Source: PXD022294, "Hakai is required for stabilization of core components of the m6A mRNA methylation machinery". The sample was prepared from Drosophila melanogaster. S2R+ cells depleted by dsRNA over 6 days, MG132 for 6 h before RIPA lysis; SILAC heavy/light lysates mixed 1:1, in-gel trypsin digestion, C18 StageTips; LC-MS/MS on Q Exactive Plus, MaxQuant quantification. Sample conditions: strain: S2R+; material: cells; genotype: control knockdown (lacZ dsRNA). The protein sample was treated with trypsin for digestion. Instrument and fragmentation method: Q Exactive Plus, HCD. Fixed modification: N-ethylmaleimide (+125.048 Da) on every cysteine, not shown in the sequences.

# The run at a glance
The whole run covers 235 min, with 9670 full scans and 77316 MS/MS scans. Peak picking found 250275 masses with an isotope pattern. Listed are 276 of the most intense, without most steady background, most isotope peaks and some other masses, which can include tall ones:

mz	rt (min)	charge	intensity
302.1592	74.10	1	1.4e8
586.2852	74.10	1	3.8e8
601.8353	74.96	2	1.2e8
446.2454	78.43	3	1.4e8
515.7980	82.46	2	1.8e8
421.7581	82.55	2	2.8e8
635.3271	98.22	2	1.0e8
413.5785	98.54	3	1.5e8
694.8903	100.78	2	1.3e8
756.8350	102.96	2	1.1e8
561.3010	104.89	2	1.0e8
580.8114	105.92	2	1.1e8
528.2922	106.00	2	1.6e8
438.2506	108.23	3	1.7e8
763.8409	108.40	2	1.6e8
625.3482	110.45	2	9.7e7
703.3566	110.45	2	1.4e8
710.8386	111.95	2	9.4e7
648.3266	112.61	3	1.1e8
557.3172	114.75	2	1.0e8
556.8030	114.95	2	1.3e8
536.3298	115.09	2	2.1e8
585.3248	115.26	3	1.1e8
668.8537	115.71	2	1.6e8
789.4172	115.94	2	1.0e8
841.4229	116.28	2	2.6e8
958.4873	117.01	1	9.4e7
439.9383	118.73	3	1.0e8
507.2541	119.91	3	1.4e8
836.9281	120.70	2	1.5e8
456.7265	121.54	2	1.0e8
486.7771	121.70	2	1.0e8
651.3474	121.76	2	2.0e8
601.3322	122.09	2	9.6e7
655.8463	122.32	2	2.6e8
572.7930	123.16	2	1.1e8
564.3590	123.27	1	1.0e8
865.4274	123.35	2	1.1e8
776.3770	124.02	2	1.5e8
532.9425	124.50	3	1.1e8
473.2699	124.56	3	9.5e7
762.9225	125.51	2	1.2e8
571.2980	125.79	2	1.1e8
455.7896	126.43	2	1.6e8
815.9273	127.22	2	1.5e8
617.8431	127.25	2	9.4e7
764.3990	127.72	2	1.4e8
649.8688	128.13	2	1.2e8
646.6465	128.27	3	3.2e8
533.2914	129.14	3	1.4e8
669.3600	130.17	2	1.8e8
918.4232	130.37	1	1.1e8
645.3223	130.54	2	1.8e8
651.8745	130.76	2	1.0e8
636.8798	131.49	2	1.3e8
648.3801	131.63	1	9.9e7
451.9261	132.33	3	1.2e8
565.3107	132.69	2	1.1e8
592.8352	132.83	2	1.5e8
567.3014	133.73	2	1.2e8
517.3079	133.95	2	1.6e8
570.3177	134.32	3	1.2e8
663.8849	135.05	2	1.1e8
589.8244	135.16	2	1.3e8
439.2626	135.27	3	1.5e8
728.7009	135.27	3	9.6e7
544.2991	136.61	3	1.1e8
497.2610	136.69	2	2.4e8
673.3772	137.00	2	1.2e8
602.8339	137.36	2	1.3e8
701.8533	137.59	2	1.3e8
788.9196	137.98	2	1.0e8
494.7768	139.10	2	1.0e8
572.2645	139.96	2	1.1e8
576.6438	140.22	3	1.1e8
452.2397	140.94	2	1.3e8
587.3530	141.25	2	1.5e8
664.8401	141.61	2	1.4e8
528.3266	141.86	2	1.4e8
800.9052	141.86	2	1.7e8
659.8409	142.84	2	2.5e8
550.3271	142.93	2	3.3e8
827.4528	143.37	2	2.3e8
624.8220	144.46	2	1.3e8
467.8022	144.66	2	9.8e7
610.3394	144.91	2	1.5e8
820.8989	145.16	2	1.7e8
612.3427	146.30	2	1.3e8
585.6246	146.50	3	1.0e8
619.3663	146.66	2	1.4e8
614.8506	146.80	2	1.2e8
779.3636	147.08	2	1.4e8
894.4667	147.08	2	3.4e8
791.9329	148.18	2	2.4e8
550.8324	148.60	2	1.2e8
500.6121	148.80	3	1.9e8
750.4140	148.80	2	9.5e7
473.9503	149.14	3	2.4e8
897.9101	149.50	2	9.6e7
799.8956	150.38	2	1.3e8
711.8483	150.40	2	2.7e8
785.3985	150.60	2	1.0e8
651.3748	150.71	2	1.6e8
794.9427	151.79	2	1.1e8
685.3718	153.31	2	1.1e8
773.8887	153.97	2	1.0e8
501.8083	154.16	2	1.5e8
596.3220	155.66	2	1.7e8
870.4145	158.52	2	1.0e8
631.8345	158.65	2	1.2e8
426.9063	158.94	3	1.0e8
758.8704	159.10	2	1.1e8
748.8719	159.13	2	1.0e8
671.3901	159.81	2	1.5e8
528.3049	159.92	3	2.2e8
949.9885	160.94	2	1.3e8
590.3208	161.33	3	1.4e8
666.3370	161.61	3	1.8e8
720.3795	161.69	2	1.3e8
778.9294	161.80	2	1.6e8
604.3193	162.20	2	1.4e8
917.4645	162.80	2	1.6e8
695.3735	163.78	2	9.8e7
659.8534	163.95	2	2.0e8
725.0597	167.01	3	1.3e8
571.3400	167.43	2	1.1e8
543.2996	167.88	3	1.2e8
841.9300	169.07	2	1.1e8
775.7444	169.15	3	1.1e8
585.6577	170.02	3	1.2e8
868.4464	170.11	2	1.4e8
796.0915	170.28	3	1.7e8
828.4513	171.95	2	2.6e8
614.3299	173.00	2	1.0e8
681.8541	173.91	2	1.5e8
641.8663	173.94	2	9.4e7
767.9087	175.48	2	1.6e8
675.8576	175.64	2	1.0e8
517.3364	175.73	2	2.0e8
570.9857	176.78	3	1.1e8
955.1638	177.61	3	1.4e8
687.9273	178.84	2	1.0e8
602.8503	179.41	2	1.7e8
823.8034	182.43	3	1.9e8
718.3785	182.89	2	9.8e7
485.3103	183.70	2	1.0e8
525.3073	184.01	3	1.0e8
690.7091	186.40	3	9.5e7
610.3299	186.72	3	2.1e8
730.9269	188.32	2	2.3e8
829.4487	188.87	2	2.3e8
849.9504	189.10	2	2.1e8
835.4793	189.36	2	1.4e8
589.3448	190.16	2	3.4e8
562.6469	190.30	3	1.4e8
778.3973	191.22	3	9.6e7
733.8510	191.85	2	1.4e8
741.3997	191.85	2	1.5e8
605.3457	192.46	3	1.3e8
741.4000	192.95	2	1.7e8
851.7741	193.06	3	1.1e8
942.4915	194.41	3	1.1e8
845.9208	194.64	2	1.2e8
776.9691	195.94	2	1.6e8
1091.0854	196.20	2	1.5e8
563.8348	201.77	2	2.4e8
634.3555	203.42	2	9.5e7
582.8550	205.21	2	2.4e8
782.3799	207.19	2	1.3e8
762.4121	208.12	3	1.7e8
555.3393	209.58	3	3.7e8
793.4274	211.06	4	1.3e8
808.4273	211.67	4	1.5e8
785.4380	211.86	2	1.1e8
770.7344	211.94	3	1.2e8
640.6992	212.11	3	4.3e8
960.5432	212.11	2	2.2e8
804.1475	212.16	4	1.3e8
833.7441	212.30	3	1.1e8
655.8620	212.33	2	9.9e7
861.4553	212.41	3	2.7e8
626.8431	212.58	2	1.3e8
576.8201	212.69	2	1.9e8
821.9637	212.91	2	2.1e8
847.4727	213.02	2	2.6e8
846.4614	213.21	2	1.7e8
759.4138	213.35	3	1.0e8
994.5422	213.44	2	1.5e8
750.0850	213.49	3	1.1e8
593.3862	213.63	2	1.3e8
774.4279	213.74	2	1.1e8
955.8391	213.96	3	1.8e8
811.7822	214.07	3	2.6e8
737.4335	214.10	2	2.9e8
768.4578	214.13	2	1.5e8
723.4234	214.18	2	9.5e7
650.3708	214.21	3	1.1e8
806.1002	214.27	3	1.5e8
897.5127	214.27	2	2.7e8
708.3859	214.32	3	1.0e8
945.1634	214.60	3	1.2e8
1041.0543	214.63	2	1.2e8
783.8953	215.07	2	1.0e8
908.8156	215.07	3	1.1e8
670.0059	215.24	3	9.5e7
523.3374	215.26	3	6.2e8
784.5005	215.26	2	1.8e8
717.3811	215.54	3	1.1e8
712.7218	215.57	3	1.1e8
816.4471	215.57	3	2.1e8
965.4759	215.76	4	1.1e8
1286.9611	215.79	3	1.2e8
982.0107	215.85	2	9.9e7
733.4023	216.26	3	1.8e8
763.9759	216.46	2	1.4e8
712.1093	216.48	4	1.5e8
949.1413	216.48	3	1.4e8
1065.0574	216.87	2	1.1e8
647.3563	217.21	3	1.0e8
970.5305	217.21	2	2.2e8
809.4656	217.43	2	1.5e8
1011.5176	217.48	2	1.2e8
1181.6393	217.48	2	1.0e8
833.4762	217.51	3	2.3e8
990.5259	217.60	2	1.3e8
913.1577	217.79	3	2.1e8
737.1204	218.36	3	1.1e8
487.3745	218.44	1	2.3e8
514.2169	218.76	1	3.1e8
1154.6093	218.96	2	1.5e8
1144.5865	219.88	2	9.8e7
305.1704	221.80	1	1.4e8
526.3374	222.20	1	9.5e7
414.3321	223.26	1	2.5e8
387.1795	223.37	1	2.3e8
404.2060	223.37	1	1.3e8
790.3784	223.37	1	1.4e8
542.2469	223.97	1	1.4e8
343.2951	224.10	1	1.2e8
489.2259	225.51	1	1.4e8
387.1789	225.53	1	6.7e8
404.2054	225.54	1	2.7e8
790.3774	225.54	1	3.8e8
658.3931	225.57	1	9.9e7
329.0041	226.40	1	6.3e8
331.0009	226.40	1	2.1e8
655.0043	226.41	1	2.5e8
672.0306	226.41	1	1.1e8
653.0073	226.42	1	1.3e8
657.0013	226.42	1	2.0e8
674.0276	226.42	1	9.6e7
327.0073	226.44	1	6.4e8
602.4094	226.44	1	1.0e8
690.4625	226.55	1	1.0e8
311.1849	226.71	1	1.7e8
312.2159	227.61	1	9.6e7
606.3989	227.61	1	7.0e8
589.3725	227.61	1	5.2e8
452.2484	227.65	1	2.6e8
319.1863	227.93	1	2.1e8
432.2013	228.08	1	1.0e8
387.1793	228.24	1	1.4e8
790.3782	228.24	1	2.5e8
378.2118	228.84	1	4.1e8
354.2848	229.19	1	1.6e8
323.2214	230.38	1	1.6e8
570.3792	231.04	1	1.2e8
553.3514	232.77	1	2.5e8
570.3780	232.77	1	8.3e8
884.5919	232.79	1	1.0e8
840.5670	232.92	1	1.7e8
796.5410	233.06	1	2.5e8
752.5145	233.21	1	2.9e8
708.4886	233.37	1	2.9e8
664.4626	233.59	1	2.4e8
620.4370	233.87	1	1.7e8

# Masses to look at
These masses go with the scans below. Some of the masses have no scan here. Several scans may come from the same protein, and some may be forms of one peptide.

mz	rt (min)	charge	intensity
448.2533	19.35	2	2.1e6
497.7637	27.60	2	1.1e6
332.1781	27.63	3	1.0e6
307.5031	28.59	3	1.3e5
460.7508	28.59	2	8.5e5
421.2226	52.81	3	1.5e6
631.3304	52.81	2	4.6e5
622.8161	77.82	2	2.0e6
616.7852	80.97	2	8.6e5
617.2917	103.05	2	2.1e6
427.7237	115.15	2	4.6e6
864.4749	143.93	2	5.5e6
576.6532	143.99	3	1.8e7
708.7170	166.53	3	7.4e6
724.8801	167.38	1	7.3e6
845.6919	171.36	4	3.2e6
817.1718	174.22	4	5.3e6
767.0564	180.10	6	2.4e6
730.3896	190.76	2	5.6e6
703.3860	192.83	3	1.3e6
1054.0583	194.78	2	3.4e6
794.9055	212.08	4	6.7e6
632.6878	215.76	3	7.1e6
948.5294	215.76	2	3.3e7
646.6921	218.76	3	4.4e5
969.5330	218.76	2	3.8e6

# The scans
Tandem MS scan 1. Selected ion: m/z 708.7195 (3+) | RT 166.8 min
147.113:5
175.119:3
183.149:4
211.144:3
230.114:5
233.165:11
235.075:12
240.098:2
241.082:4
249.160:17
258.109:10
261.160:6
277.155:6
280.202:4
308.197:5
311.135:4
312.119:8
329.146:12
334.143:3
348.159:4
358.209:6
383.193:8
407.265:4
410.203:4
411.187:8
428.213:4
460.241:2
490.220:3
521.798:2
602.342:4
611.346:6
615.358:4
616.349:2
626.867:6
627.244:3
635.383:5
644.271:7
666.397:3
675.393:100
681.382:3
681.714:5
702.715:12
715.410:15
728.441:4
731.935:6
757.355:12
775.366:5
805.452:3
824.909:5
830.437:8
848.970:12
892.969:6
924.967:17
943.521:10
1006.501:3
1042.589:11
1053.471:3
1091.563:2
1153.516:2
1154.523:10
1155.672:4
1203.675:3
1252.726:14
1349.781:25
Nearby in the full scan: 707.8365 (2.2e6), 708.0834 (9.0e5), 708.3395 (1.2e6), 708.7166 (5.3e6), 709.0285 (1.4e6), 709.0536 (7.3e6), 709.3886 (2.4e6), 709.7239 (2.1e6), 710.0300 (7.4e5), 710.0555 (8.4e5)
Likeliest peptide: QEAVSM(ox)IPPIVLDVRPTDK (99%)
Protein: tRNA (cytosine(34)-C(5))-methyltransferase (Nsun2, Q9W4M9)
Peak labels: y(1) (147.113) | y(4) (460.241) | y(6) (715.410) | y(6)++ (358.209) | y(7) (830.437) | y(8) (943.521) | y(9) (1042.589) | y(9)++ (521.798) | y(10) (1155.672) | y(11) (1252.726) | y(11)++ (626.867) | y(12) (1349.781) | y(12)++ (675.393) | y(13)++ (731.935) | y(14)++ (805.452) | y(15)++ (848.970) | b(2) (258.109) | b(3) (329.146) | b(4) (428.213) | b(7) (775.366) | b(2)-H2O (240.098) | b(2)-NH3 (241.082) | b(3)-H2O (311.135) | b(3)-NH3 (312.119) | b(4)-H2O (410.203) | b(4)-NH3 (411.187) | b(6)-H2O (644.271) | b(7)-H2O (757.355) | a(2) (230.114) | precursor-H2O+++ (702.715) | internal IP-CO (183.149) | internal IP (211.144) | internal SM(ox) (235.075) | internal IPP (308.197) | internal VSM(ox) (334.143) | internal SM(ox)I (348.159) | internal PPIV (407.265)

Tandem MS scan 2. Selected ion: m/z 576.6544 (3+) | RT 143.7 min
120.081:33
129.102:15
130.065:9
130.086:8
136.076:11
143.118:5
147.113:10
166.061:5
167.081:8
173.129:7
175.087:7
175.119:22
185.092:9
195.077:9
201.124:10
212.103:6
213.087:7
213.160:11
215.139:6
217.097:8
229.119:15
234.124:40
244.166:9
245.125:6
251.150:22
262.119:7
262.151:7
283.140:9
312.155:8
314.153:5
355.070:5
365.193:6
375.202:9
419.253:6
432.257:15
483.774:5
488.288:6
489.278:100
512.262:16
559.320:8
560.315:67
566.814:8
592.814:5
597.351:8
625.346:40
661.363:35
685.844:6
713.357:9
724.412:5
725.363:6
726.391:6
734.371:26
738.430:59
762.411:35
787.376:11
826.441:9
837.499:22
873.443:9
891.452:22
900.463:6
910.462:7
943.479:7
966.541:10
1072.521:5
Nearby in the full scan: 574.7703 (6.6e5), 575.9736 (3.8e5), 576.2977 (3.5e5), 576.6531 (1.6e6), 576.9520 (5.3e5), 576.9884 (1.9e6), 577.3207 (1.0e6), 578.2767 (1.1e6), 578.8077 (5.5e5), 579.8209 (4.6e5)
Likeliest peptide: LHNFLIVETTAGGISR (99%)
Protein: tRNA (cytosine(34)-C(5))-methyltransferase (Nsun2, Q9W4M9)
Peak labels: y(1) (175.119) | y(2) (262.151) | y(4) (432.257) | y(5) (489.278) | y(6) (560.315) | y(7) (661.363) | y(8) (762.411) | y(9) (891.452) | b(2) (251.150) | b(3) (365.193) | b(4) (512.262) | b(5) (625.346) | b(6) (738.430) | b(7) (837.499) | b(7)++ (419.253) | b(8) (966.541) | b(8)++ (483.774) | y(2)-NH3 (245.125) | y(9)-H2O (873.443) | a(5) (597.351) | internal IS-CO (173.129) | internal IS (201.124) | internal IV (213.160) | internal VE (229.119) | internal NF-CO (234.124) | internal NF (262.119) | internal NFL (375.202) | internal NFLI (488.288) | immonium F (120.081)

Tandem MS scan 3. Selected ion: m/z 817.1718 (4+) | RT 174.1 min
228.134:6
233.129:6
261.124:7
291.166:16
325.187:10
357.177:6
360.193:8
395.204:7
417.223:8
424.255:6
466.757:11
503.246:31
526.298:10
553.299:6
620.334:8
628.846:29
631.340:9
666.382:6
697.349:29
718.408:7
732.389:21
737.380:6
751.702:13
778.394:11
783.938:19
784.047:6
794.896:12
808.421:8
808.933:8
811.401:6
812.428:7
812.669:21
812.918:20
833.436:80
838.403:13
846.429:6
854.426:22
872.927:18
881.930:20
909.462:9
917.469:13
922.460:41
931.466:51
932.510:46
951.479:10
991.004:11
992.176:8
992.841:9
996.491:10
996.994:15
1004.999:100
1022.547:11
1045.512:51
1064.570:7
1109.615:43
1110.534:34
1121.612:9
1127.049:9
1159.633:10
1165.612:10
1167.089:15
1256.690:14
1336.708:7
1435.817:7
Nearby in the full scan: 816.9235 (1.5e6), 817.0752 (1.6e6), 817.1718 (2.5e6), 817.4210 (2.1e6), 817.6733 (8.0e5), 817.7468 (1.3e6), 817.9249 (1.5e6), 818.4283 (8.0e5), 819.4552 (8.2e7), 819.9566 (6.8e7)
Likeliest peptide: RLNSPCLLVTNHDSSVFPNLVTTKPDGSK as its M+1 isotope (99%)
Protein: tRNA (cytosine(34)-C(5))-methyltransferase (Nsun2, Q9W4M9)
Peak labels: y(3) (291.166) | y(5) (503.246) | y(6) (631.340) | y(7) (732.389) | y(8) (833.436) | y(8)++ (417.223) | y(9) (932.510) | y(9)++ (466.757) | y(11) (1159.633) | y(12) (1256.690) | y(12)++ (628.846) | b(7) (909.462) | b(8) (1022.547) | b(9) (1121.612) | b(11) (1336.708) | b(12)++ (737.380) | b(13)++ (794.896) | b(15)++ (881.930) | b(16)++ (931.466) | b(17)++ (1004.999) | b(20)++ (1167.089) | b(20)+++ (778.394) | b(26)+++ (992.176) | y(12)-NH3++ (620.334) | b(15)-H2O++ (872.927) | b(16)-H2O++ (922.460) | b(17)-NH3++ (996.491) | precursor-H2O++++ (812.428) | precursor-NH3++++ (812.669) | internal LN (228.134) | internal PNL (325.187) | internal PNLV (424.255) | precursor-NH3++++ isotope (812.918) | b(17)-NH3++ isotope (996.994)

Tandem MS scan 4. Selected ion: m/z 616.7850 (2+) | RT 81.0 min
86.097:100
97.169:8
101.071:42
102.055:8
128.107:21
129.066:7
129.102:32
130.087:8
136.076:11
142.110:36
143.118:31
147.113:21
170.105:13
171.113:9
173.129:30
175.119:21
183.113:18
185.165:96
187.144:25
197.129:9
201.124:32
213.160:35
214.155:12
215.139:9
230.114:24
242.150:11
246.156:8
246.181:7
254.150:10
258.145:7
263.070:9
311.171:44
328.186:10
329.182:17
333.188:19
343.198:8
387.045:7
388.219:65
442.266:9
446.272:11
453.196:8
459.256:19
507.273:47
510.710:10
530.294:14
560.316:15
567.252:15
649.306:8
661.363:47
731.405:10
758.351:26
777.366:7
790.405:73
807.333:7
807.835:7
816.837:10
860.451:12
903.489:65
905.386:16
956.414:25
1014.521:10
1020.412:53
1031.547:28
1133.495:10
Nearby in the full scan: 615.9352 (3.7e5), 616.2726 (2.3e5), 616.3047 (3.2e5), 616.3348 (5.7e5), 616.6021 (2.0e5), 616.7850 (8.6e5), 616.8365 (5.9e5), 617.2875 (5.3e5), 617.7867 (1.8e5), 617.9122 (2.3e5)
Likeliest peptide: VLDM(ox)CAAPGSK (99%)
Protein: tRNA (cytosine(34)-C(5))-methyltransferase (Nsun2, Q9W4M9)
Peak labels: y(1) (147.113) | y(4) (388.219) | y(5) (459.256) | y(6) (530.294) | y(7) (758.351) | y(8) (905.386) | y(8)++ (453.196) | y(9) (1020.412) | y(9)++ (510.710) | y(10) (1133.495) | y(10)++ (567.252) | b(2) (213.160) | b(3) (328.186) | y(1)-H2O (129.102) | y(1)-NH3 (130.087) | y(9)-CH4SO (956.414) | a(2) (185.165) | immonium L/I (86.097)
Probably co-isolated: VTQLETNLSAR, charge 2, m/z 616.34; its peaks: y(1) (175.119) | b(2) (201.124) | y(2) (246.156) | b(3) (329.182) | y(3) (333.188) | b(4) (442.266) | y(4) (446.272) | y(5) (560.316) | y(6) (661.363) | y(7) (790.405) | y(8) (903.489) | y(9) (1031.547)

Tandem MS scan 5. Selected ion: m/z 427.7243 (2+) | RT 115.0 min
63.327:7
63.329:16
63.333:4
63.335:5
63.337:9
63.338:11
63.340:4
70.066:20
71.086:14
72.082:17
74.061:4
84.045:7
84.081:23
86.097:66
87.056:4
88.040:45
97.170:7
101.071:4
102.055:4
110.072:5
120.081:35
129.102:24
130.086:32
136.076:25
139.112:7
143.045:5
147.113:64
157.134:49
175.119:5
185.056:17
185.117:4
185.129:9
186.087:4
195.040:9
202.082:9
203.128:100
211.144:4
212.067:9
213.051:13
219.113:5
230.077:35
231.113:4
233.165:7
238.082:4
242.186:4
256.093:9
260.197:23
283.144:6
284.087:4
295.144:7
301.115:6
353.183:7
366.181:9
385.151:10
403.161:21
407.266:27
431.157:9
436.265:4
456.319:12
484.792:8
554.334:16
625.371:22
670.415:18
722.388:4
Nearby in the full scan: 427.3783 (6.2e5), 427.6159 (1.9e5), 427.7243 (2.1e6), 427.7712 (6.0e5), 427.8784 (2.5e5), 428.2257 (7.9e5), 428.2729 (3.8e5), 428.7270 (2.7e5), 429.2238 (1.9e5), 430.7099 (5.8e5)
Likeliest peptide: DNAFFIK (99%)
Protein: tRNA (cytosine(34)-C(5))-methyltransferase (Nsun2, Q9W4M9)
Peak labels: y(1) (147.113) | y(2) (260.197) | y(3) (407.266) | y(4) (554.334) | y(5) (625.371) | b(2) (230.077) | b(3) (301.115) | y(1)-H2O (129.102) | y(1)-NH3 (130.086) | y(2)-H2O (242.186) | y(6)-NH3 (722.388) | b(2)-H2O (212.067) | b(2)-NH3 (213.051) | b(3)-NH3 (284.087) | b(4)-NH3 (431.157) | a(1) (88.040) | a(2) (202.082) | internal NA (186.087) | internal AF (219.113) | internal FF (295.144) | internal AFF (366.181) | immonium K-NH3 (84.081) | immonium L/I (86.097) | immonium N (87.056) | immonium F (120.081)

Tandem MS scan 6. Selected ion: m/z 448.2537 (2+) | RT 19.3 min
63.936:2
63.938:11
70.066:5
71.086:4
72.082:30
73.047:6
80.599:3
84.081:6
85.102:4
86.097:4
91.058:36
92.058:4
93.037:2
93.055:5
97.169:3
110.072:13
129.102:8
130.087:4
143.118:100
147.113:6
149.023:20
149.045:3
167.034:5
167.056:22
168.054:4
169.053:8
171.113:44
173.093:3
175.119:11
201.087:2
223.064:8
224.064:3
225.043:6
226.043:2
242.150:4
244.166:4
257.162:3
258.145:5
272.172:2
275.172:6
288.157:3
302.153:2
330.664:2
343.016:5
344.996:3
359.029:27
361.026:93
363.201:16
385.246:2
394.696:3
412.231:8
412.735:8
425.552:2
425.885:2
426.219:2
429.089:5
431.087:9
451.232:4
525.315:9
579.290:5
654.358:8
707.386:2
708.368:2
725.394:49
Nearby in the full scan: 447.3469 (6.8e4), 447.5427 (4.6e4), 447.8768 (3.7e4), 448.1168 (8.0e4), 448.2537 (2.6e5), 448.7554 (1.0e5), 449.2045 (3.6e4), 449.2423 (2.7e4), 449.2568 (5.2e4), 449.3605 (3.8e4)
Likeliest peptide: AVAELHQK (99%)
Protein: tRNA (cytosine(34)-C(5))-methyltransferase (Nsun2, Q9W4M9)
Peak labels: y(1) (147.113) | y(2) (275.172) | y(3) (412.231) | y(4) (525.315) | y(5) (654.358) | y(6) (725.394) | y(6)++ (363.201) | y(7)++ (412.735) | b(2) (171.113) | b(3) (242.150) | y(1)-H2O (129.102) | y(1)-NH3 (130.087) | y(2)-H2O (257.162) | y(2)-NH3 (258.145) | y(6)-H2O (707.386) | y(6)-NH3 (708.368) | a(2) (143.118) | internal AE-CO (173.093) | internal AE (201.087) | internal AELH (451.232) | immonium V (72.082) | immonium K-NH3 (84.081) | immonium L/I (86.097) | immonium H (110.072)

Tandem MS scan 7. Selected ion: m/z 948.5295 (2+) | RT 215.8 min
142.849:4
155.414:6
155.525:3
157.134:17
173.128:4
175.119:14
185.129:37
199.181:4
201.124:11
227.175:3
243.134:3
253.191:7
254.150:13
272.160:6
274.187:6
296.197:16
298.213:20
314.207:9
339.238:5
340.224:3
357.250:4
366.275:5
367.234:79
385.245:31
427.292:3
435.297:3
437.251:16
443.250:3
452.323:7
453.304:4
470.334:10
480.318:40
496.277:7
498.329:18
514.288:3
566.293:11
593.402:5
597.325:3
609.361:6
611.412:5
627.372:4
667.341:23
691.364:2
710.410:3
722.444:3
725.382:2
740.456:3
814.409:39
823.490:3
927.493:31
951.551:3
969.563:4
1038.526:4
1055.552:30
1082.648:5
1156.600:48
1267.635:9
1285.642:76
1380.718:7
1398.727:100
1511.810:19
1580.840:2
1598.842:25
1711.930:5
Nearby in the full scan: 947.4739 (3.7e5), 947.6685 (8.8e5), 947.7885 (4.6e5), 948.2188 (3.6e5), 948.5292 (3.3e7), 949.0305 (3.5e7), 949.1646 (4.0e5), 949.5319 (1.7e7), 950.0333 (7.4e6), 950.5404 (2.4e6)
Likeliest peptide: ALLSIIETQLFTEYVR (99%)
Protein: tRNA (cytosine(34)-C(5))-methyltransferase (Nsun2, Q9W4M9)
Peak labels: y(1) (175.119) | y(2) (274.187) | y(3) (437.251) | y(4) (566.293) | y(5) (667.341) | y(6) (814.409) | y(7) (927.493) | y(8) (1055.552) | y(9) (1156.600) | y(10) (1285.642) | y(11) (1398.727) | y(12) (1511.810) | y(13) (1598.842) | y(14) (1711.930) | b(2) (185.129) | b(3) (298.213) | b(4) (385.245) | b(5) (498.329) | b(6) (611.412) | b(7) (740.456) | b(9) (969.563) | b(10) (1082.648) | y(8)-NH3 (1038.526) | y(10)-H2O (1267.635) | y(11)-H2O (1380.718) | y(13)-H2O (1580.840) | b(4)-H2O (367.234) | b(5)-H2O (480.318) | b(6)-H2O (593.402) | b(7)-H2O (722.444) | b(8)-H2O (823.490) | b(9)-H2O (951.551) | a(2) (157.134) | a(4) (357.250) | a(5) (470.334) | internal LS-CO (173.128) | internal LL-CO (199.181) | internal LS (201.124) | internal LL (227.175) | internal IE (243.134) | internal LLS-H2O (296.197) | internal LLS (314.207) | internal LLSI (427.292) | internal SIIE (443.250)

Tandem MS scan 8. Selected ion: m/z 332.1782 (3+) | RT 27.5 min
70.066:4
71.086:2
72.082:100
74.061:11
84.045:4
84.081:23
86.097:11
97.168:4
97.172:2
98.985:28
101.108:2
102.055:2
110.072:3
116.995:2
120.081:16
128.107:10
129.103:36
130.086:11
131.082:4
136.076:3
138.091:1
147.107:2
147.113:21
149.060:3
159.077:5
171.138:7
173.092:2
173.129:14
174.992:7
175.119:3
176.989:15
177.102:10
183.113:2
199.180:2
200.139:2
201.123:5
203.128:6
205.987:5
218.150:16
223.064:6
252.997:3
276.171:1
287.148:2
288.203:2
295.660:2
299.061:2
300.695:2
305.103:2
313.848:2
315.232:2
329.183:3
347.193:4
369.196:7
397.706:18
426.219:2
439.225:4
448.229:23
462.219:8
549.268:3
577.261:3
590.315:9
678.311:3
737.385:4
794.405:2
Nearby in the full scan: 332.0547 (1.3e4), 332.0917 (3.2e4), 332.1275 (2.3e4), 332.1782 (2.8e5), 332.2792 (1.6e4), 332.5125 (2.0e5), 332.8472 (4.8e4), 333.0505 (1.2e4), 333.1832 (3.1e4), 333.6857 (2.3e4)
Likeliest peptide: VTGFKDEAK (99%)
Protein: tRNA (cytosine(34)-C(5))-methyltransferase (Nsun2, Q9W4M9)
Peak labels: y(1) (147.113) | y(1)++ (74.061) | y(2) (218.150) | y(3) (347.193) | y(4) (462.219) | y(5) (590.315) | y(5)++ (295.660) | y(6) (737.385) | y(6)++ (369.196) | y(7) (794.405) | y(7)++ (397.706) | y(8)++ (448.229) | b(2) (201.123) | y(1)-H2O (129.103) | y(1)-NH3 (130.086) | y(2)-H2O (200.139) | y(3)-H2O (329.183) | y(5)-NH3++ (287.148) | y(8)-H2O++ (439.225) | b(2)-H2O (183.113) | a(2) (173.129) | internal TG-CO (131.082) | internal TG (159.077) | internal FK (276.171) | immonium V (72.082) | immonium E-H2O (84.045) | immonium K-NH3 (84.081) | immonium K (101.108) | immonium E (102.055) | immonium F (120.081)

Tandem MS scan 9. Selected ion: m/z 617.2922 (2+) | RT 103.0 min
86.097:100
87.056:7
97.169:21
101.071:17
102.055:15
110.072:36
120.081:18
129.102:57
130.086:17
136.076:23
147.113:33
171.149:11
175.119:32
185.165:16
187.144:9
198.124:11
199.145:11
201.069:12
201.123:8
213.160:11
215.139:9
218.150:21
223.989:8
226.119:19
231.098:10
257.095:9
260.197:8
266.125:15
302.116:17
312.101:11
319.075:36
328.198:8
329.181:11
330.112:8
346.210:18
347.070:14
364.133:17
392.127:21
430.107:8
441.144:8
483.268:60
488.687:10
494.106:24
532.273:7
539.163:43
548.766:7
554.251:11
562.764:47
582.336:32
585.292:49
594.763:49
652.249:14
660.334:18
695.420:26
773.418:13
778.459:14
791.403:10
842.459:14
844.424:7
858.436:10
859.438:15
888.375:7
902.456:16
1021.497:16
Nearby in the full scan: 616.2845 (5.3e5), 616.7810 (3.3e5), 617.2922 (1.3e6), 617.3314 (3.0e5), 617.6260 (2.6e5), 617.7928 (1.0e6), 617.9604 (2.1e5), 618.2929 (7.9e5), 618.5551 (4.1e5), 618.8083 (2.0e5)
Likeliest peptide: CYM(ox)LVHQAK (99%)
Protein: tRNA (cytosine(34)-C(5))-methyltransferase (Nsun2, Q9W4M9)
Peak labels: y(1) (147.113) | y(2) (218.150) | y(3) (346.210) | y(4) (483.268) | y(5) (582.336) | y(6) (695.420) | y(7) (842.459) | b(2) (392.127) | b(3) (539.163) | b(4) (652.249) | b(6) (888.375) | y(1)-H2O (129.102) | y(1)-NH3 (130.086) | y(2)-NH3 (201.123) | y(3)-H2O (328.198) | y(3)-NH3 (329.181) | y(7)-CH4SO (778.459) | a(1) (201.069) | a(2) (364.133) | precursor-CH4SO++ (585.292) | internal LV-CO (185.165) | internal LV (213.160) | internal HQ (266.125) | immonium L/I (86.097) | immonium Q (101.071) | immonium H (110.072) | immonium Y (136.076)

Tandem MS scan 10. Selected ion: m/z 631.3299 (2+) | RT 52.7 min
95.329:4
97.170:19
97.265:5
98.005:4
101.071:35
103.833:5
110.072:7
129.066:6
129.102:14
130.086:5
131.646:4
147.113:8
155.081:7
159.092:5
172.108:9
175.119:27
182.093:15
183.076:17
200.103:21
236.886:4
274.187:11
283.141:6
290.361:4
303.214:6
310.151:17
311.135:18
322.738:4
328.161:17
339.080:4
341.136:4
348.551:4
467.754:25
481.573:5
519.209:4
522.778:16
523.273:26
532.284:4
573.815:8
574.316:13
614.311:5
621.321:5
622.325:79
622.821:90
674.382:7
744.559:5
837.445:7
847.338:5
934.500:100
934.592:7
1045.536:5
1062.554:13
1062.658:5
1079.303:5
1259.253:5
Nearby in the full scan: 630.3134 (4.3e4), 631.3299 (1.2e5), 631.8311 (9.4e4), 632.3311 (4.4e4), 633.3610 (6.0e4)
Likeliest peptide: QAQPYEEIKR (99%)
Protein: tRNA (cytosine(34)-C(5))-methyltransferase (Nsun2, Q9W4M9)
Peak labels: y(1) (175.119) | y(2) (303.214) | y(5) (674.382) | y(6) (837.445) | y(7) (934.500) | y(7)++ (467.754) | y(8) (1062.554) | b(2) (200.103) | b(3) (328.161) | y(8)-NH3 (1045.536) | y(8)-H2O++ (522.778) | y(8)-NH3++ (523.273) | b(2)-H2O (182.093) | b(2)-NH3 (183.076) | b(3)-H2O (310.151) | b(3)-NH3 (311.135) | a(1) (101.071) | a(2) (172.108) | precursor-H2O++ (622.325) | precursor-NH3++ (622.821) | internal PYEE (519.209)

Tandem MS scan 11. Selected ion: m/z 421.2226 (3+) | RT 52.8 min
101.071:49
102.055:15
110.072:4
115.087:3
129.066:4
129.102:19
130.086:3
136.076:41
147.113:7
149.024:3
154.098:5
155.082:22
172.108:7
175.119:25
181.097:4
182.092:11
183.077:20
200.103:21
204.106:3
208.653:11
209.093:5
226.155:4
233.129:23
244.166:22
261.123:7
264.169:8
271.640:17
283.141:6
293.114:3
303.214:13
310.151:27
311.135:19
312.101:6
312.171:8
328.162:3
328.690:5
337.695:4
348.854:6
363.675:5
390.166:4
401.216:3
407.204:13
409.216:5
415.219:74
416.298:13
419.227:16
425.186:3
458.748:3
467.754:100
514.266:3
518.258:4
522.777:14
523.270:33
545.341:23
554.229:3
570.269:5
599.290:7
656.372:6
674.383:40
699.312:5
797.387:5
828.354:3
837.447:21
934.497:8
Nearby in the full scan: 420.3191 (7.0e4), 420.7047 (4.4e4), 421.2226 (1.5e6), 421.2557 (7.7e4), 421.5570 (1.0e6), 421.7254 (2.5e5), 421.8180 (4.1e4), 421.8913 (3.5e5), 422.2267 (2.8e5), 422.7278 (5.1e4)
The same neutral mass as scan 10, in a different charge state and at about the same time. Shared peaks include scan 10's b(2), b(3), y(1), y(2), y(5), y(6), y(7) and y(7)++.
Likeliest peptide: QAQPYEEIKR (99%)
Protein: tRNA (cytosine(34)-C(5))-methyltransferase (Nsun2, Q9W4M9)
Peak labels: y(1) (175.119) | y(2) (303.214) | y(3) (416.298) | y(3)++ (208.653) | y(4) (545.341) | y(5) (674.383) | y(5)++ (337.695) | y(6) (837.447) | y(6)++ (419.227) | y(7) (934.497) | y(7)++ (467.754) | y(7)+++ (312.171) | b(2) (200.103) | b(3) (328.162) | y(4)-H2O++ (264.169) | y(5)-H2O (656.372) | y(5)-H2O++ (328.690) | y(7)-H2O++ (458.748) | y(8)-H2O++ (522.777) | y(8)-NH3++ (523.270) | b(2)-H2O (182.092) | b(2)-NH3 (183.077) | b(3)-H2O (310.151) | b(3)-NH3 (311.135) | b(4)-H2O (407.204) | b(5)-H2O (570.269) | b(6)-H2O (699.312) | b(7)-H2O (828.354) | a(1) (101.071) | a(2) (172.108) | precursor-H2O+++ (415.219) | internal PY-CO (233.129) | internal PY (261.123) | internal YE (293.114) | internal PYE (390.166) | immonium E (102.055) | immonium Y (136.076)

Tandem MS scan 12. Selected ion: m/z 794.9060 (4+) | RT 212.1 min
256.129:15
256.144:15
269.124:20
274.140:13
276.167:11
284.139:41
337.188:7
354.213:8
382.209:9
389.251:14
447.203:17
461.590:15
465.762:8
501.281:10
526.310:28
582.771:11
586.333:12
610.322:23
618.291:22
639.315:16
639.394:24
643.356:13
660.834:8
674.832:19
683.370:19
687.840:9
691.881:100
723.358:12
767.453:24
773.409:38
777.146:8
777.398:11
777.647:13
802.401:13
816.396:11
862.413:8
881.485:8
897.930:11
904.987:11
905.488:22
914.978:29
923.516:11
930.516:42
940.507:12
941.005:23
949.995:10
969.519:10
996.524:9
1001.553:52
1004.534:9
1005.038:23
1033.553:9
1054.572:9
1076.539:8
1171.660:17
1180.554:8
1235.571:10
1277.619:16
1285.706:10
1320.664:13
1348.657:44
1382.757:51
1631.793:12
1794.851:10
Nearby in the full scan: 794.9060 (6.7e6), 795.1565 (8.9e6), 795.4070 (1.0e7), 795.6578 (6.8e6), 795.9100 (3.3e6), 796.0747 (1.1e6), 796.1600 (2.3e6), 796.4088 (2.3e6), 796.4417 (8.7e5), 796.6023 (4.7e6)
Likeliest peptide: APEDVERPLCLPWYPNGLAYQLHLTR (99%)
Protein: tRNA (cytosine(34)-C(5))-methyltransferase (Nsun2, Q9W4M9)
Peak labels: y(2) (276.167) | y(3) (389.251) | y(4) (526.310) | y(5) (639.394) | y(6) (767.453) | y(7) (930.516) | y(7)++ (465.762) | y(8) (1001.553) | y(8)++ (501.281) | y(10) (1171.660) | y(10)++ (586.333) | y(11) (1285.706) | y(11)++ (643.356) | y(12) (1382.757) | y(12)++ (691.881) | y(12)+++ (461.590) | y(13)++ (773.409) | y(15)++ (914.978) | y(15)+++ (610.322) | y(25)++++ (777.146) | b(10) (1235.571) | b(10)++ (618.291) | b(11) (1348.657) | b(11)++ (674.832) | b(12)++ (723.358) | b(13) (1631.793) | b(13)++ (816.396) | b(14) (1794.851) | b(14)++ (897.930) | y(12)-NH3++ (683.370) | y(17)-H2O++ (1076.539) | a(11) (1320.664) | internal PW-CO (256.144) | internal PNG (269.124) | internal PW (284.139) | internal PNGL (382.209) | internal PWY (447.203) | y(25)++++ isotope (777.398) | y(25)++++ 2nd isotope (777.647)

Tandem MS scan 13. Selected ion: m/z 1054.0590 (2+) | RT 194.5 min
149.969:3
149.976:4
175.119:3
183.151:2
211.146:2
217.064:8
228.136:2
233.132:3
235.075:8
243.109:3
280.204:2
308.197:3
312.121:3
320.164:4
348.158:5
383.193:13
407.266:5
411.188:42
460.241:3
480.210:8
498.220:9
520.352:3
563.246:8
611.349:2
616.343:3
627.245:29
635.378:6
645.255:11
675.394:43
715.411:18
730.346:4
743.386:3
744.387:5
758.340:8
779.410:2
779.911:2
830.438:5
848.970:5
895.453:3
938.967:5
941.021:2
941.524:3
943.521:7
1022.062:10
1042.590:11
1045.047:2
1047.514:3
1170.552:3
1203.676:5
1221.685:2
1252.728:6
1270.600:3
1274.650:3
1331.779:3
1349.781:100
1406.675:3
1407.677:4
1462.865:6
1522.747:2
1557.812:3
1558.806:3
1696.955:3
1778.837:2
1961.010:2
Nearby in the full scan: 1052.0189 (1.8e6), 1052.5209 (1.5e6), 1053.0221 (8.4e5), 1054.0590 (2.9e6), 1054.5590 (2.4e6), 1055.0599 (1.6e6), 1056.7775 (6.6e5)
Relative to scan 1, this peptide measures about 17.03 Da lighter. The peaks in common include that scan's y(6), y(7), y(8), y(9), y(11), y(12), y(12)++ and y(15)++. Shifted by that mass: scan 1's b(3) to 312.121, b(4) to 411.188, b(7) to 758.340.
Likeliest peptide: (pyro)-QEAVSM(ox)IPPIVLDVRPTDK (99%)
Protein: tRNA (cytosine(34)-C(5))-methyltransferase (Nsun2, Q9W4M9)
Peak labels: y(4) (460.241) | y(5) (616.343) | y(6) (715.411) | y(7) (830.438) | y(8) (943.521) | y(9) (1042.590) | y(11) (1252.728) | y(12) (1349.781) | y(12)++ (675.394) | y(13) (1462.865) | y(15)++ (848.970) | b(3) (312.121) | b(4) (411.188) | b(5) (498.220) | b(6) (645.255) | b(7) (758.340) | b(18) (1961.010) | y(12)-H2O (1331.779) | b(5)-H2O (480.210) | b(6)-H2O (627.245) | b(10)-H2O (1047.514) | a(4) (383.193) | a(7) (730.346) | precursor-CH4SO++ (1022.062) | precursor-H2O++ (1045.047) | internal IP-CO (183.151) | internal IP (211.146) | internal SM(ox)-H2O (217.064) | internal SM(ox) (235.075) | internal IPP (308.197) | internal SM(ox)I (348.158) | internal PPIV (407.266) | internal PPIVL (520.352) | internal PPIVLD (635.378)

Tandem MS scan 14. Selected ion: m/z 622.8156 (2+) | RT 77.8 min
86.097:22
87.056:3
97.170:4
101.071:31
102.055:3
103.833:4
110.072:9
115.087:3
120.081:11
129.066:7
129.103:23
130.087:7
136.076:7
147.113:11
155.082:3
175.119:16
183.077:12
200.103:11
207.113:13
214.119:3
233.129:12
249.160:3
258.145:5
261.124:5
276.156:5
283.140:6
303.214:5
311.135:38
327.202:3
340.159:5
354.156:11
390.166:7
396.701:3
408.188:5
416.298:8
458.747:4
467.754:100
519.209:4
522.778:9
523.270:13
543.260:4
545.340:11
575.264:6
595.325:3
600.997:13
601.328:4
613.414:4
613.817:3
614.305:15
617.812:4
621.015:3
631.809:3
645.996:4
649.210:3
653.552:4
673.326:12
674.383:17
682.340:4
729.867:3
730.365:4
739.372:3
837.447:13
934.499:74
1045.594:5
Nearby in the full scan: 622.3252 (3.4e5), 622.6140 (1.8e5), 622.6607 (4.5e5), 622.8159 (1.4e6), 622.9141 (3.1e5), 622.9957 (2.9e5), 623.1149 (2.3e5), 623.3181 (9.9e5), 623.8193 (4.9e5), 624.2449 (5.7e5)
Compared with scan 10, this peptide measures about 17.03 Da lighter. Recurring here: that scan's y(1), y(2), y(5), y(6), y(7) and y(7)++. Moved by the same mass: that scan's b(2) to 183.077, b(3) to 311.135.
Likeliest peptide: (pyro)-QAQPYEEIKR (99%)
Protein: tRNA (cytosine(34)-C(5))-methyltransferase (Nsun2, Q9W4M9)
Peak labels: y(1) (175.119) | y(2) (303.214) | y(3) (416.298) | y(4) (545.340) | y(5) (674.383) | y(6) (837.447) | y(7) (934.499) | y(7)++ (467.754) | b(2) (183.077) | b(3) (311.135) | b(4) (408.188) | y(7)-H2O++ (458.747) | y(8)-H2O++ (522.778) | y(8)-NH3++ (523.270) | a(2) (155.082) | a(3) (283.140) | precursor-H2O++ (613.817) | precursor-NH3++ (614.305) | internal AQ (200.103) | internal PY-CO (233.129) | internal PY (261.124) | internal PYE (390.166) | internal PYEE (519.209) | immonium L/I (86.097) | immonium Q (101.071) | immonium E (102.055) | immonium Y (136.076)

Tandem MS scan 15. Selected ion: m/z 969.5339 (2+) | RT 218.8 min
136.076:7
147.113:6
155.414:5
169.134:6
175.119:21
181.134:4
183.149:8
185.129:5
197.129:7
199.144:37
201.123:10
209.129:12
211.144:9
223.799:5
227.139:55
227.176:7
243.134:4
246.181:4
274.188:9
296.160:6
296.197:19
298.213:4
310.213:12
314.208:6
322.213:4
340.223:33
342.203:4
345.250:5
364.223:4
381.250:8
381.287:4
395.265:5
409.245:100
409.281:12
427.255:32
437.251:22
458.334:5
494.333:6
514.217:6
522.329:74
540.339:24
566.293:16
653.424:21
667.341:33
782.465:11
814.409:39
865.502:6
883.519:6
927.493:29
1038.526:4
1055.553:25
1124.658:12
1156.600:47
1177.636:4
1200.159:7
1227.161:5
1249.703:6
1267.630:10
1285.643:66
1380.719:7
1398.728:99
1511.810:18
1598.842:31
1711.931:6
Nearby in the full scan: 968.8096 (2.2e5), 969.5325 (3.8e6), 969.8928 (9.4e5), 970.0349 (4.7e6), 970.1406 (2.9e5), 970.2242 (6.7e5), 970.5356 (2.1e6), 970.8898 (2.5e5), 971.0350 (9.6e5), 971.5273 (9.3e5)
Against scan 7, this peptide measures about 42.01 Da heavier. Recurring here: scan 7's y(7), y(8), y(9), y(10), y(11), y(12), y(13) and y(14). Shifted by that mass: that scan's b(2) to 227.139, b(3) to 340.223, b(4) to 427.255, b(5) to 540.339, b(6) to 653.424.
Likeliest peptide: (ac)-ALLSIIETQLFTEYVR (85%)
Protein: tRNA (cytosine(34)-C(5))-methyltransferase (Nsun2, Q9W4M9)
Peak labels: y(1) (175.119) | y(2) (274.188) | y(3) (437.251) | y(4) (566.293) | y(5) (667.341) | y(6) (814.409) | y(7) (927.493) | y(8) (1055.553) | y(9) (1156.600) | y(10) (1285.643) | y(11) (1398.728) | y(12) (1511.810) | y(13) (1598.842) | y(14) (1711.931) | b(2) (227.139) | b(3) (340.223) | b(4) (427.255) | b(5) (540.339) | b(6) (653.424) | b(7) (782.465) | b(8) (883.519) | b(10) (1124.658) | y(8)-NH3 (1038.526) | y(10)-H2O (1267.630) | y(11)-H2O (1380.719) | b(2)-H2O (209.129) | b(3)-H2O (322.213) | b(4)-H2O (409.245) | b(5)-H2O (522.329) | b(8)-H2O (865.502) | a(2) (199.144) | internal LS (201.123) | internal LL (227.176) | internal IE (243.134) | internal LLS-H2O (296.197) | internal LLS (314.208) | immonium Y (136.076)

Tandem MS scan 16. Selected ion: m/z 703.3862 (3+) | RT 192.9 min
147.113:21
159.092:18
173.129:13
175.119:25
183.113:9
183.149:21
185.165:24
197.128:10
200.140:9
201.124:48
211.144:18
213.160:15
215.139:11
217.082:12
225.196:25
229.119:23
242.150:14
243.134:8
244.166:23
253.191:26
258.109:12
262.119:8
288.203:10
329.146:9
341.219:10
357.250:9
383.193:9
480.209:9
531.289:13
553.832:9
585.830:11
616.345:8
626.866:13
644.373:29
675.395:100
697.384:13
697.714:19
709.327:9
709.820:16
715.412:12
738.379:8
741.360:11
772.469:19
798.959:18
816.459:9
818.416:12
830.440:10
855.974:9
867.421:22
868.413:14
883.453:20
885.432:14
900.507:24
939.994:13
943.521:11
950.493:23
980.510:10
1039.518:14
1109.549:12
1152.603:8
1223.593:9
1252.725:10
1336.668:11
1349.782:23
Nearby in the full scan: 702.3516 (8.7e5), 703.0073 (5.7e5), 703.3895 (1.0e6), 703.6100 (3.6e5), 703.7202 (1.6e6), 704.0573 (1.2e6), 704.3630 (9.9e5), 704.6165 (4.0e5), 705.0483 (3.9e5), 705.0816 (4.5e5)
Relative to scan 1, this peptide measures about 16.00 Da lighter. The peaks in common include scan 1's y(1), y(6), y(7), y(8), y(11), y(11)++, y(12) and y(12)++.
Likeliest peptide: QEAVSMIPPIVLDVRPTDK (99%)
Protein: tRNA (cytosine(34)-C(5))-methyltransferase (Nsun2, Q9W4M9)
Peak labels: y(1) (147.113) | y(5) (616.345) | y(6) (715.412) | y(7) (830.440) | y(8) (943.521) | y(11) (1252.725) | y(11)++ (626.866) | y(12) (1349.782) | y(12)++ (675.395) | b(2) (258.109) | b(3) (329.146) | b(7)-H2O (741.360) | precursor-H2O+++ (697.384) | precursor-NH3+++ (697.714)

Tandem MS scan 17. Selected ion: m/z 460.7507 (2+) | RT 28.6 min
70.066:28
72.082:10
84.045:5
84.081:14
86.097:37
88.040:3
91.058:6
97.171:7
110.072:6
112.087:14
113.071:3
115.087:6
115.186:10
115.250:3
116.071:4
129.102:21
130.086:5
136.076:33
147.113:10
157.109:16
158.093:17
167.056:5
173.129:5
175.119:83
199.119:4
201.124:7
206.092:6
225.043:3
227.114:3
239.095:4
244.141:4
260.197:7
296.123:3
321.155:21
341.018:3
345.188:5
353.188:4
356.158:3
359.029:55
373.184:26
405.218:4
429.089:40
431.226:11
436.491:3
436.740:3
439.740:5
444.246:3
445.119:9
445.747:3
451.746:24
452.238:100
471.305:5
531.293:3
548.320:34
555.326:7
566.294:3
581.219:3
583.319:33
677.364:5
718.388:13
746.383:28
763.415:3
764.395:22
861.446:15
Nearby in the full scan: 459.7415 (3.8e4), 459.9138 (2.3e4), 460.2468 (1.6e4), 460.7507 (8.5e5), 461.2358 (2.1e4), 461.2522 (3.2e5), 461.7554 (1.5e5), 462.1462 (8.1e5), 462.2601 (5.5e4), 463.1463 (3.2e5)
Likeliest peptide: RSEPLYR (99%)
Protein: tRNA (cytosine(34)-C(5))-methyltransferase (Nsun2, Q9W4M9)
Peak labels: y(1) (175.119) | y(4) (548.320) | y(5) (677.364) | y(6) (764.395) | b(2) (244.141) | b(3) (373.184) | b(5) (583.319) | b(6) (746.383) | y(1)-H2O (157.109) | y(1)-NH3 (158.093) | y(2)-NH3 (321.155) | y(4)-NH3 (531.293) | b(2)-NH3 (227.114) | b(3)-NH3 (356.158) | b(5)-NH3 (566.294) | a(3) (345.188) | a(5) (555.326) | a(6) (718.388) | precursor-H2O++ (451.746) | precursor-NH3++ (452.238) | immonium P (70.066) | immonium E-H2O (84.045) | immonium L/I (86.097) | immonium R-NH3 (112.087) | immonium Y (136.076)

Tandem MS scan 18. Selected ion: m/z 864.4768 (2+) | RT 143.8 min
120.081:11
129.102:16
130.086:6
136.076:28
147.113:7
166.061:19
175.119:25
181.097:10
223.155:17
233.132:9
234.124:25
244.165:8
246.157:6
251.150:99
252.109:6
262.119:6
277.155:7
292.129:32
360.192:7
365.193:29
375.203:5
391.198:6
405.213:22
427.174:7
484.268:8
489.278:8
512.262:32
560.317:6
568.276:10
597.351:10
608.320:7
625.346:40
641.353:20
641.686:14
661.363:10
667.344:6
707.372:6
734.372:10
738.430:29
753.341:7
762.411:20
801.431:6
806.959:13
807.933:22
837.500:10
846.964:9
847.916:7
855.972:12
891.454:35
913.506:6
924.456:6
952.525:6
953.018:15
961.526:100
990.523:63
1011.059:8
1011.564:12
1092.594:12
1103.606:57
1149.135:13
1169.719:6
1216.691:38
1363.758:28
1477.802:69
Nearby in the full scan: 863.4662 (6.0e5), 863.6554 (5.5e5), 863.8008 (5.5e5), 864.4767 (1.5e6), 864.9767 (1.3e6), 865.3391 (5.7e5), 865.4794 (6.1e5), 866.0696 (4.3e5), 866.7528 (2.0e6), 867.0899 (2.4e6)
The same neutral mass as scan 2, at another charge and at about the same time. The peaks in common include that scan's b(6), b(7), y(1), y(5), y(6), y(7), y(8) and y(9).
Likeliest peptide: LHNFLIVETTAGGISR (99%)
Protein: tRNA (cytosine(34)-C(5))-methyltransferase (Nsun2, Q9W4M9)
Peak labels: y(1) (175.119) | y(5) (489.278) | y(6) (560.317) | y(7) (661.363) | y(8) (762.411) | y(9) (891.454) | y(10) (990.523) | y(11) (1103.606) | y(12) (1216.691) | y(13) (1363.758) | y(14) (1477.802) | y(15)++ (807.933) | b(2) (251.150) | b(3) (365.193) | b(4) (512.262) | b(5) (625.346) | b(6) (738.430) | b(7) (837.500) | b(5)-NH3 (608.320) | a(2) (223.155) | a(4) (484.268) | a(5) (597.351) | internal NF-CO (234.124) | internal HN (252.109) | internal NF (262.119) | internal NFL (375.203) | immonium F (120.081)

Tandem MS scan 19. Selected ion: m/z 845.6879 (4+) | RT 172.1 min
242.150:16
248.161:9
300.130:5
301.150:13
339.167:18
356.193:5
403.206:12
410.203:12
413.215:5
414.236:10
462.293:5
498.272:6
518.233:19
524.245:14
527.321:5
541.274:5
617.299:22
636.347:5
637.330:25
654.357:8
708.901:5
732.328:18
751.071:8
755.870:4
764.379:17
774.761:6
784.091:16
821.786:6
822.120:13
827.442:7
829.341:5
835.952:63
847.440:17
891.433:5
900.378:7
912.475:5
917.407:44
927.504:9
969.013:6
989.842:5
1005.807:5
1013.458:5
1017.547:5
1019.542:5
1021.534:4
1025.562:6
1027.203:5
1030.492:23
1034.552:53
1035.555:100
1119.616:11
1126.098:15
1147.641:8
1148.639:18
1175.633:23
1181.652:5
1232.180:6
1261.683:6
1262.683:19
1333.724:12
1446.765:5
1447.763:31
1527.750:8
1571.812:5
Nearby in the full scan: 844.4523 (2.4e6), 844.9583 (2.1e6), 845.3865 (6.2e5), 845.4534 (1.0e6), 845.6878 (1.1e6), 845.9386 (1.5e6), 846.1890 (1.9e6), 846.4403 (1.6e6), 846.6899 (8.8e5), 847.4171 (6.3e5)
Likeliest peptide: TAQLIEALHAAPEEHKIPPGFVLANDVDNNR (90%)
Protein: tRNA (cytosine(34)-C(5))-methyltransferase (Nsun2, Q9W4M9)
Peak labels: y(3) (403.206) | y(4) (518.233) | y(5) (617.299) | y(6) (732.328) | y(8) (917.407) | y(9) (1030.492) | y(14) (1527.750) | y(14)++ (764.379) | y(28)+++ (1027.203) | b(3) (301.150) | b(4) (414.236) | b(5) (527.321) | b(11) (1119.616) | b(21)++ (1126.098) | b(21)+++ (751.071) | b(22)++ (1175.633) | b(22)+++ (784.091) | b(23)++ (1232.180) | b(23)+++ (821.786) | y(7)-NH3 (829.341) | y(8)-NH3 (900.378) | y(9)-NH3 (1013.458) | y(14)-NH3++ (755.870) | internal PPGFV (498.272) | internal EEHK (524.245) | b(23)+++ isotope (822.120)
Probably co-isolated: QINANLPQEFATLTK, charge 2, m/z 844.45; its peaks: b(2) (242.150) | y(2) (248.161) | b(3) (356.193) | y(4) (462.293) | b(5) (541.274) | b(6) (654.357) | y(9) (1034.552) | y(10) (1147.641) | y(11) (1261.683) | y(13) (1446.765)

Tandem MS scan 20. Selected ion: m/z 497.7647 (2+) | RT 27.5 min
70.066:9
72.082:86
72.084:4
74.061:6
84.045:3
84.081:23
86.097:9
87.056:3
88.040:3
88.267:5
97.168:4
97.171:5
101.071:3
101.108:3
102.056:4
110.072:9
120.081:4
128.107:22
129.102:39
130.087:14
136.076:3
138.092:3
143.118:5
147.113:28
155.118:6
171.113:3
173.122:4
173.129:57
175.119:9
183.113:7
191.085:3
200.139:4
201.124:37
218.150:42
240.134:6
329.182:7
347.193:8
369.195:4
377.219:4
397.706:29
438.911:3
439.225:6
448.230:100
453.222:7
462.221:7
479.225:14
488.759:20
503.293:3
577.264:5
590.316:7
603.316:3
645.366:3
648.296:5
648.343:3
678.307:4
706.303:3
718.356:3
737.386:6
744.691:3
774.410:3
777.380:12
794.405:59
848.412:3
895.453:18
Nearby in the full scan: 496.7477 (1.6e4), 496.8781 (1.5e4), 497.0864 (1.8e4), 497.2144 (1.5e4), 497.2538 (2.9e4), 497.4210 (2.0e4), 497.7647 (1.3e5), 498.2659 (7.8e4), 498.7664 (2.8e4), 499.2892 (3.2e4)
Same neutral mass as scan 8, at another charge and at about the same time. The peaks in common include scan 8's y(3), y(4), y(5), y(6), y(6)++, y(7), y(7)++ and y(8)++.
Likeliest peptide: VTGFKDEAK (99%)
Protein: tRNA (cytosine(34)-C(5))-methyltransferase (Nsun2, Q9W4M9)
Peak labels: y(1) (147.113) | y(2) (218.150) | y(3) (347.193) | y(4) (462.221) | y(5) (590.316) | y(6) (737.386) | y(6)++ (369.195) | y(7) (794.405) | y(7)++ (397.706) | y(8) (895.453) | y(8)++ (448.230) | b(2) (201.124) | b(7) (777.380) | b(8) (848.412) | y(1)-H2O (129.102) | y(1)-NH3 (130.087) | y(2)-H2O (200.139) | y(3)-H2O (329.182) | y(8)-H2O++ (439.225) | b(2)-H2O (183.113) | b(3)-H2O (240.134) | a(2) (173.129) | precursor-H2O++ (488.759) | immonium V (72.082) | immonium T (74.061) | immonium E-H2O (84.045) | immonium K-NH3 (84.081) | immonium D (88.040) | immonium K (101.108) | immonium E (102.056) | immonium F (120.081)

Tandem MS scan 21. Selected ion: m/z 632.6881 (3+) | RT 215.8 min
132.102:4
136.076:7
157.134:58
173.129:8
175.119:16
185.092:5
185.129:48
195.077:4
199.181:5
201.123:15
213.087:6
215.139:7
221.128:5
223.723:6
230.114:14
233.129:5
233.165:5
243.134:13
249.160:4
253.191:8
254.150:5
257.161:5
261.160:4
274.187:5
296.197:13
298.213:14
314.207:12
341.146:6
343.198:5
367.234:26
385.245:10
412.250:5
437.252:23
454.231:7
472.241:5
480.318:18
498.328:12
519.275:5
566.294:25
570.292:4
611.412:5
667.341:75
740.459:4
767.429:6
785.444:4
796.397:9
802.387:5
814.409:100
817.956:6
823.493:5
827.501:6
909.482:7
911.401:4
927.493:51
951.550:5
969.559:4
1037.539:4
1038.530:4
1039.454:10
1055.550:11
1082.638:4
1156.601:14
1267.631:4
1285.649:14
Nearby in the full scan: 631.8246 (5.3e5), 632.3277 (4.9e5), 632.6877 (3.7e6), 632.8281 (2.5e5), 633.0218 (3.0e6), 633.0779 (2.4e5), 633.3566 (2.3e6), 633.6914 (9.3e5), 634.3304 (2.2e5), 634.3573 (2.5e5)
Same neutral mass as scan 7, at another charge and at about the same time. Recurring here: that scan's y(3), y(4), y(5), y(6), y(7), y(8), y(9) and y(10).
Likeliest peptide: ALLSIIETQLFTEYVR (99%)
Protein: tRNA (cytosine(34)-C(5))-methyltransferase (Nsun2, Q9W4M9)
Peak labels: y(1) (175.119) | y(2) (274.187) | y(3) (437.252) | y(4) (566.294) | y(5) (667.341) | y(6) (814.409) | y(7) (927.493) | y(8) (1055.550) | y(9) (1156.601) | y(10) (1285.649) | b(2) (185.129) | b(3) (298.213) | b(4) (385.245) | b(5) (498.328) | b(6) (611.412) | b(7) (740.459) | b(9) (969.559) | b(10) (1082.638) | y(2)-NH3 (257.161) | y(6)-H2O (796.397) | y(7)-H2O (909.482) | y(8)-H2O (1037.539) | y(8)-NH3 (1038.530) | y(8)-H2O++ (519.275) | y(9)-NH3++ (570.292) | y(10)-H2O (1267.631) | b(4)-H2O (367.234) | b(5)-H2O (480.318) | b(8)-H2O (823.493) | b(9)-H2O (951.550) | a(2) (157.134) | internal LS-CO (173.129) | internal LS (201.123) | internal IE-CO (215.139) | internal TQ (230.114) | internal LF-CO (233.165) | internal IE (243.134) | internal LF (261.160) | internal LLS-H2O (296.197) | internal LLS (314.207) | internal TQL (343.198) | internal IETQ (472.241) | immonium Y (136.076)

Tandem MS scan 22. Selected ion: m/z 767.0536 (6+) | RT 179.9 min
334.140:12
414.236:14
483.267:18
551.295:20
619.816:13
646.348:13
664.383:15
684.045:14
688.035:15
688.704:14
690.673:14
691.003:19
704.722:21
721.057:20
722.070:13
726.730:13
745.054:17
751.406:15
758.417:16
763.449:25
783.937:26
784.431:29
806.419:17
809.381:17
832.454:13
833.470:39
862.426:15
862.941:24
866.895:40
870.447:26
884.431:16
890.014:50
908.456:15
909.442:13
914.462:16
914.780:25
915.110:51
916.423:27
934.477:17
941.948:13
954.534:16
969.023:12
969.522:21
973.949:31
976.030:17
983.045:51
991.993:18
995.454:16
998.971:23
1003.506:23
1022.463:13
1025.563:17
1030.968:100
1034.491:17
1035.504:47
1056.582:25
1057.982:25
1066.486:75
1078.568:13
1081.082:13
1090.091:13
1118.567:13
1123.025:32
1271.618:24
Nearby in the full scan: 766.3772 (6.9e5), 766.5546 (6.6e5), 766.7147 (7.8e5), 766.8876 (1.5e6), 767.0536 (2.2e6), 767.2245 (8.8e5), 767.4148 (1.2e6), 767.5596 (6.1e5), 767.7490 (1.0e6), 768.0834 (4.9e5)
Likeliest peptide: TAQLIEALHAAPEEHKIPPGFVLANDVDNNRCYM(ox)LVHQAK as its M+3 isotope (80%); TAQ(deam)LIEALHAAPEEHKIPPGFVLANDVDNNRCYM(ox)LVHQAK as its M+2 isotope (5%)
A deamidated peptide is hard to tell from a heavier isotope of the unmodified one.
Protein: tRNA (cytosine(34)-C(5))-methyltransferase (Nsun2, Q9W4M9)
Peak labels under the best match: y(4) (483.267) | y(12)++ (809.381) | y(13)++ (866.895) | y(14)++ (916.423) | y(15)++ (973.949) | y(16)++ (1030.968) | y(17)++ (1066.486) | y(18)++ (1123.025) | y(23)+++ (914.780) | b(4) (414.236) | b(15)++ (806.419) | b(16)++ (870.447) | y(14)-CH4SO++ (884.431) | y(15)-CH4SO++ (941.948) | y(16)-CH4SO++ (998.971) | y(16)-NH3++ (1022.463) | y(17)-CH4SO++ (1034.491) | y(17)-NH3++ (1057.982) | y(23)+++ isotope (915.110)

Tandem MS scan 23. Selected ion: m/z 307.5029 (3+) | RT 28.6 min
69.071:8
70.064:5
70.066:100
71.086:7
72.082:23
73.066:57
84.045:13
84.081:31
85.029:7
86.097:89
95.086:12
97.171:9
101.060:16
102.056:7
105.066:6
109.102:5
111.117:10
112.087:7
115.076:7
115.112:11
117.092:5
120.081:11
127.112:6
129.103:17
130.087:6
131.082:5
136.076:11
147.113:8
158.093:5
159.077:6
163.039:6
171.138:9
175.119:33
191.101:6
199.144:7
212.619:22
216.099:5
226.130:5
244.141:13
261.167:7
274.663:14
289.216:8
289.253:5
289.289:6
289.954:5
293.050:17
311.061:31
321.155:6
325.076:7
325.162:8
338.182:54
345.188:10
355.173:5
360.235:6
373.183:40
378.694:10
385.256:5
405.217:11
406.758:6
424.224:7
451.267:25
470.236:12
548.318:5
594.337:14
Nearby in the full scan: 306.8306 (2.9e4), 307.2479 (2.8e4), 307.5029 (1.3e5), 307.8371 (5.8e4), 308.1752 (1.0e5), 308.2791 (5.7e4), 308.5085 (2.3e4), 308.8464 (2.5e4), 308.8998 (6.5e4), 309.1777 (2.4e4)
The same neutral mass as scan 17, in a different charge state and at about the same time. The peaks in common include scan 17's b(2), b(3), y(1) and y(4).
Likeliest peptide: RSEPLYR (99%)
Protein: tRNA (cytosine(34)-C(5))-methyltransferase (Nsun2, Q9W4M9)
Peak labels: y(1) (175.119) | y(2) (338.182) | y(3) (451.267) | y(4) (548.318) | y(4)++ (274.663) | b(2) (244.141) | b(3) (373.183) | b(4) (470.236) | y(1)-NH3 (158.093) | y(2)-NH3 (321.155) | b(2)-H2O (226.130) | b(3)-H2O (355.173) | a(3) (345.188) | immonium P (70.066) | immonium E-H2O (84.045) | immonium L/I (86.097) | immonium E (102.056) | immonium R-NH3 (112.087) | immonium Y (136.076)

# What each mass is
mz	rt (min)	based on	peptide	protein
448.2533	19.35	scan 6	AVAELHQK	Nsun2
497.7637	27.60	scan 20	VTGFKDEAK	Nsun2
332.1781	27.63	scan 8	VTGFKDEAK	Nsun2
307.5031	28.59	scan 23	RSEPLYR	Nsun2
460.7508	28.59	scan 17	RSEPLYR	Nsun2
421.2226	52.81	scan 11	QAQPYEEIKR	Nsun2
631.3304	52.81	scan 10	QAQPYEEIKR	Nsun2
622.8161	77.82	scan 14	(pyro)-QAQPYEEIKR	Nsun2
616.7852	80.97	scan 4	VLDM(ox)CAAPGSK	Nsun2
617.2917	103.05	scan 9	CYM(ox)LVHQAK	Nsun2
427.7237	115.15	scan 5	DNAFFIK	Nsun2
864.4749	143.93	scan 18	LHNFLIVETTAGGISR	Nsun2
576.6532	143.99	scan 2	LHNFLIVETTAGGISR	Nsun2
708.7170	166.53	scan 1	QEAVSM(ox)IPPIVLDVRPTDK	Nsun2
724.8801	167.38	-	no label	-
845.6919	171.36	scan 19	TAQLIEALHAAPEEHKIPPGFVLANDVDNNR	Nsun2
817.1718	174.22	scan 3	RLNSPCLLVTNHDSSVFPNLVTTKPDGSK as its M+1 isotope	Nsun2
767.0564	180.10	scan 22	TAQLIEALHAAPEEHKIPPGFVLANDVDNNRCYM(ox)LVHQAK as its M+3 isotope (uncertain)	Nsun2
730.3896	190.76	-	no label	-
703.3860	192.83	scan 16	QEAVSMIPPIVLDVRPTDK	Nsun2
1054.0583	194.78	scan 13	(pyro)-QEAVSM(ox)IPPIVLDVRPTDK	Nsun2
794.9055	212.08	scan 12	APEDVERPLCLPWYPNGLAYQLHLTR	Nsun2
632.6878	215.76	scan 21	ALLSIIETQLFTEYVR	Nsun2
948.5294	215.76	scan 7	ALLSIIETQLFTEYVR	Nsun2
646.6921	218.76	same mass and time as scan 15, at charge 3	(ac)-ALLSIIETQLFTEYVR	Nsun2
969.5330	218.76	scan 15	(ac)-ALLSIIETQLFTEYVR	Nsun2

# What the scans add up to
- Scans 1, 2, 3, 4, 5, 6, 7, 8, 9, 10, 11, 12, 13, 14, 15, 16, 17, 18, 19, 20, 21, 22 and 23: 14 peptides of tRNA (cytosine(34)-C(5))-methyltransferase (Nsun2, Q9W4M9). These scans cover residues 28-44, 75-133 and 138-259 of its 746 residues.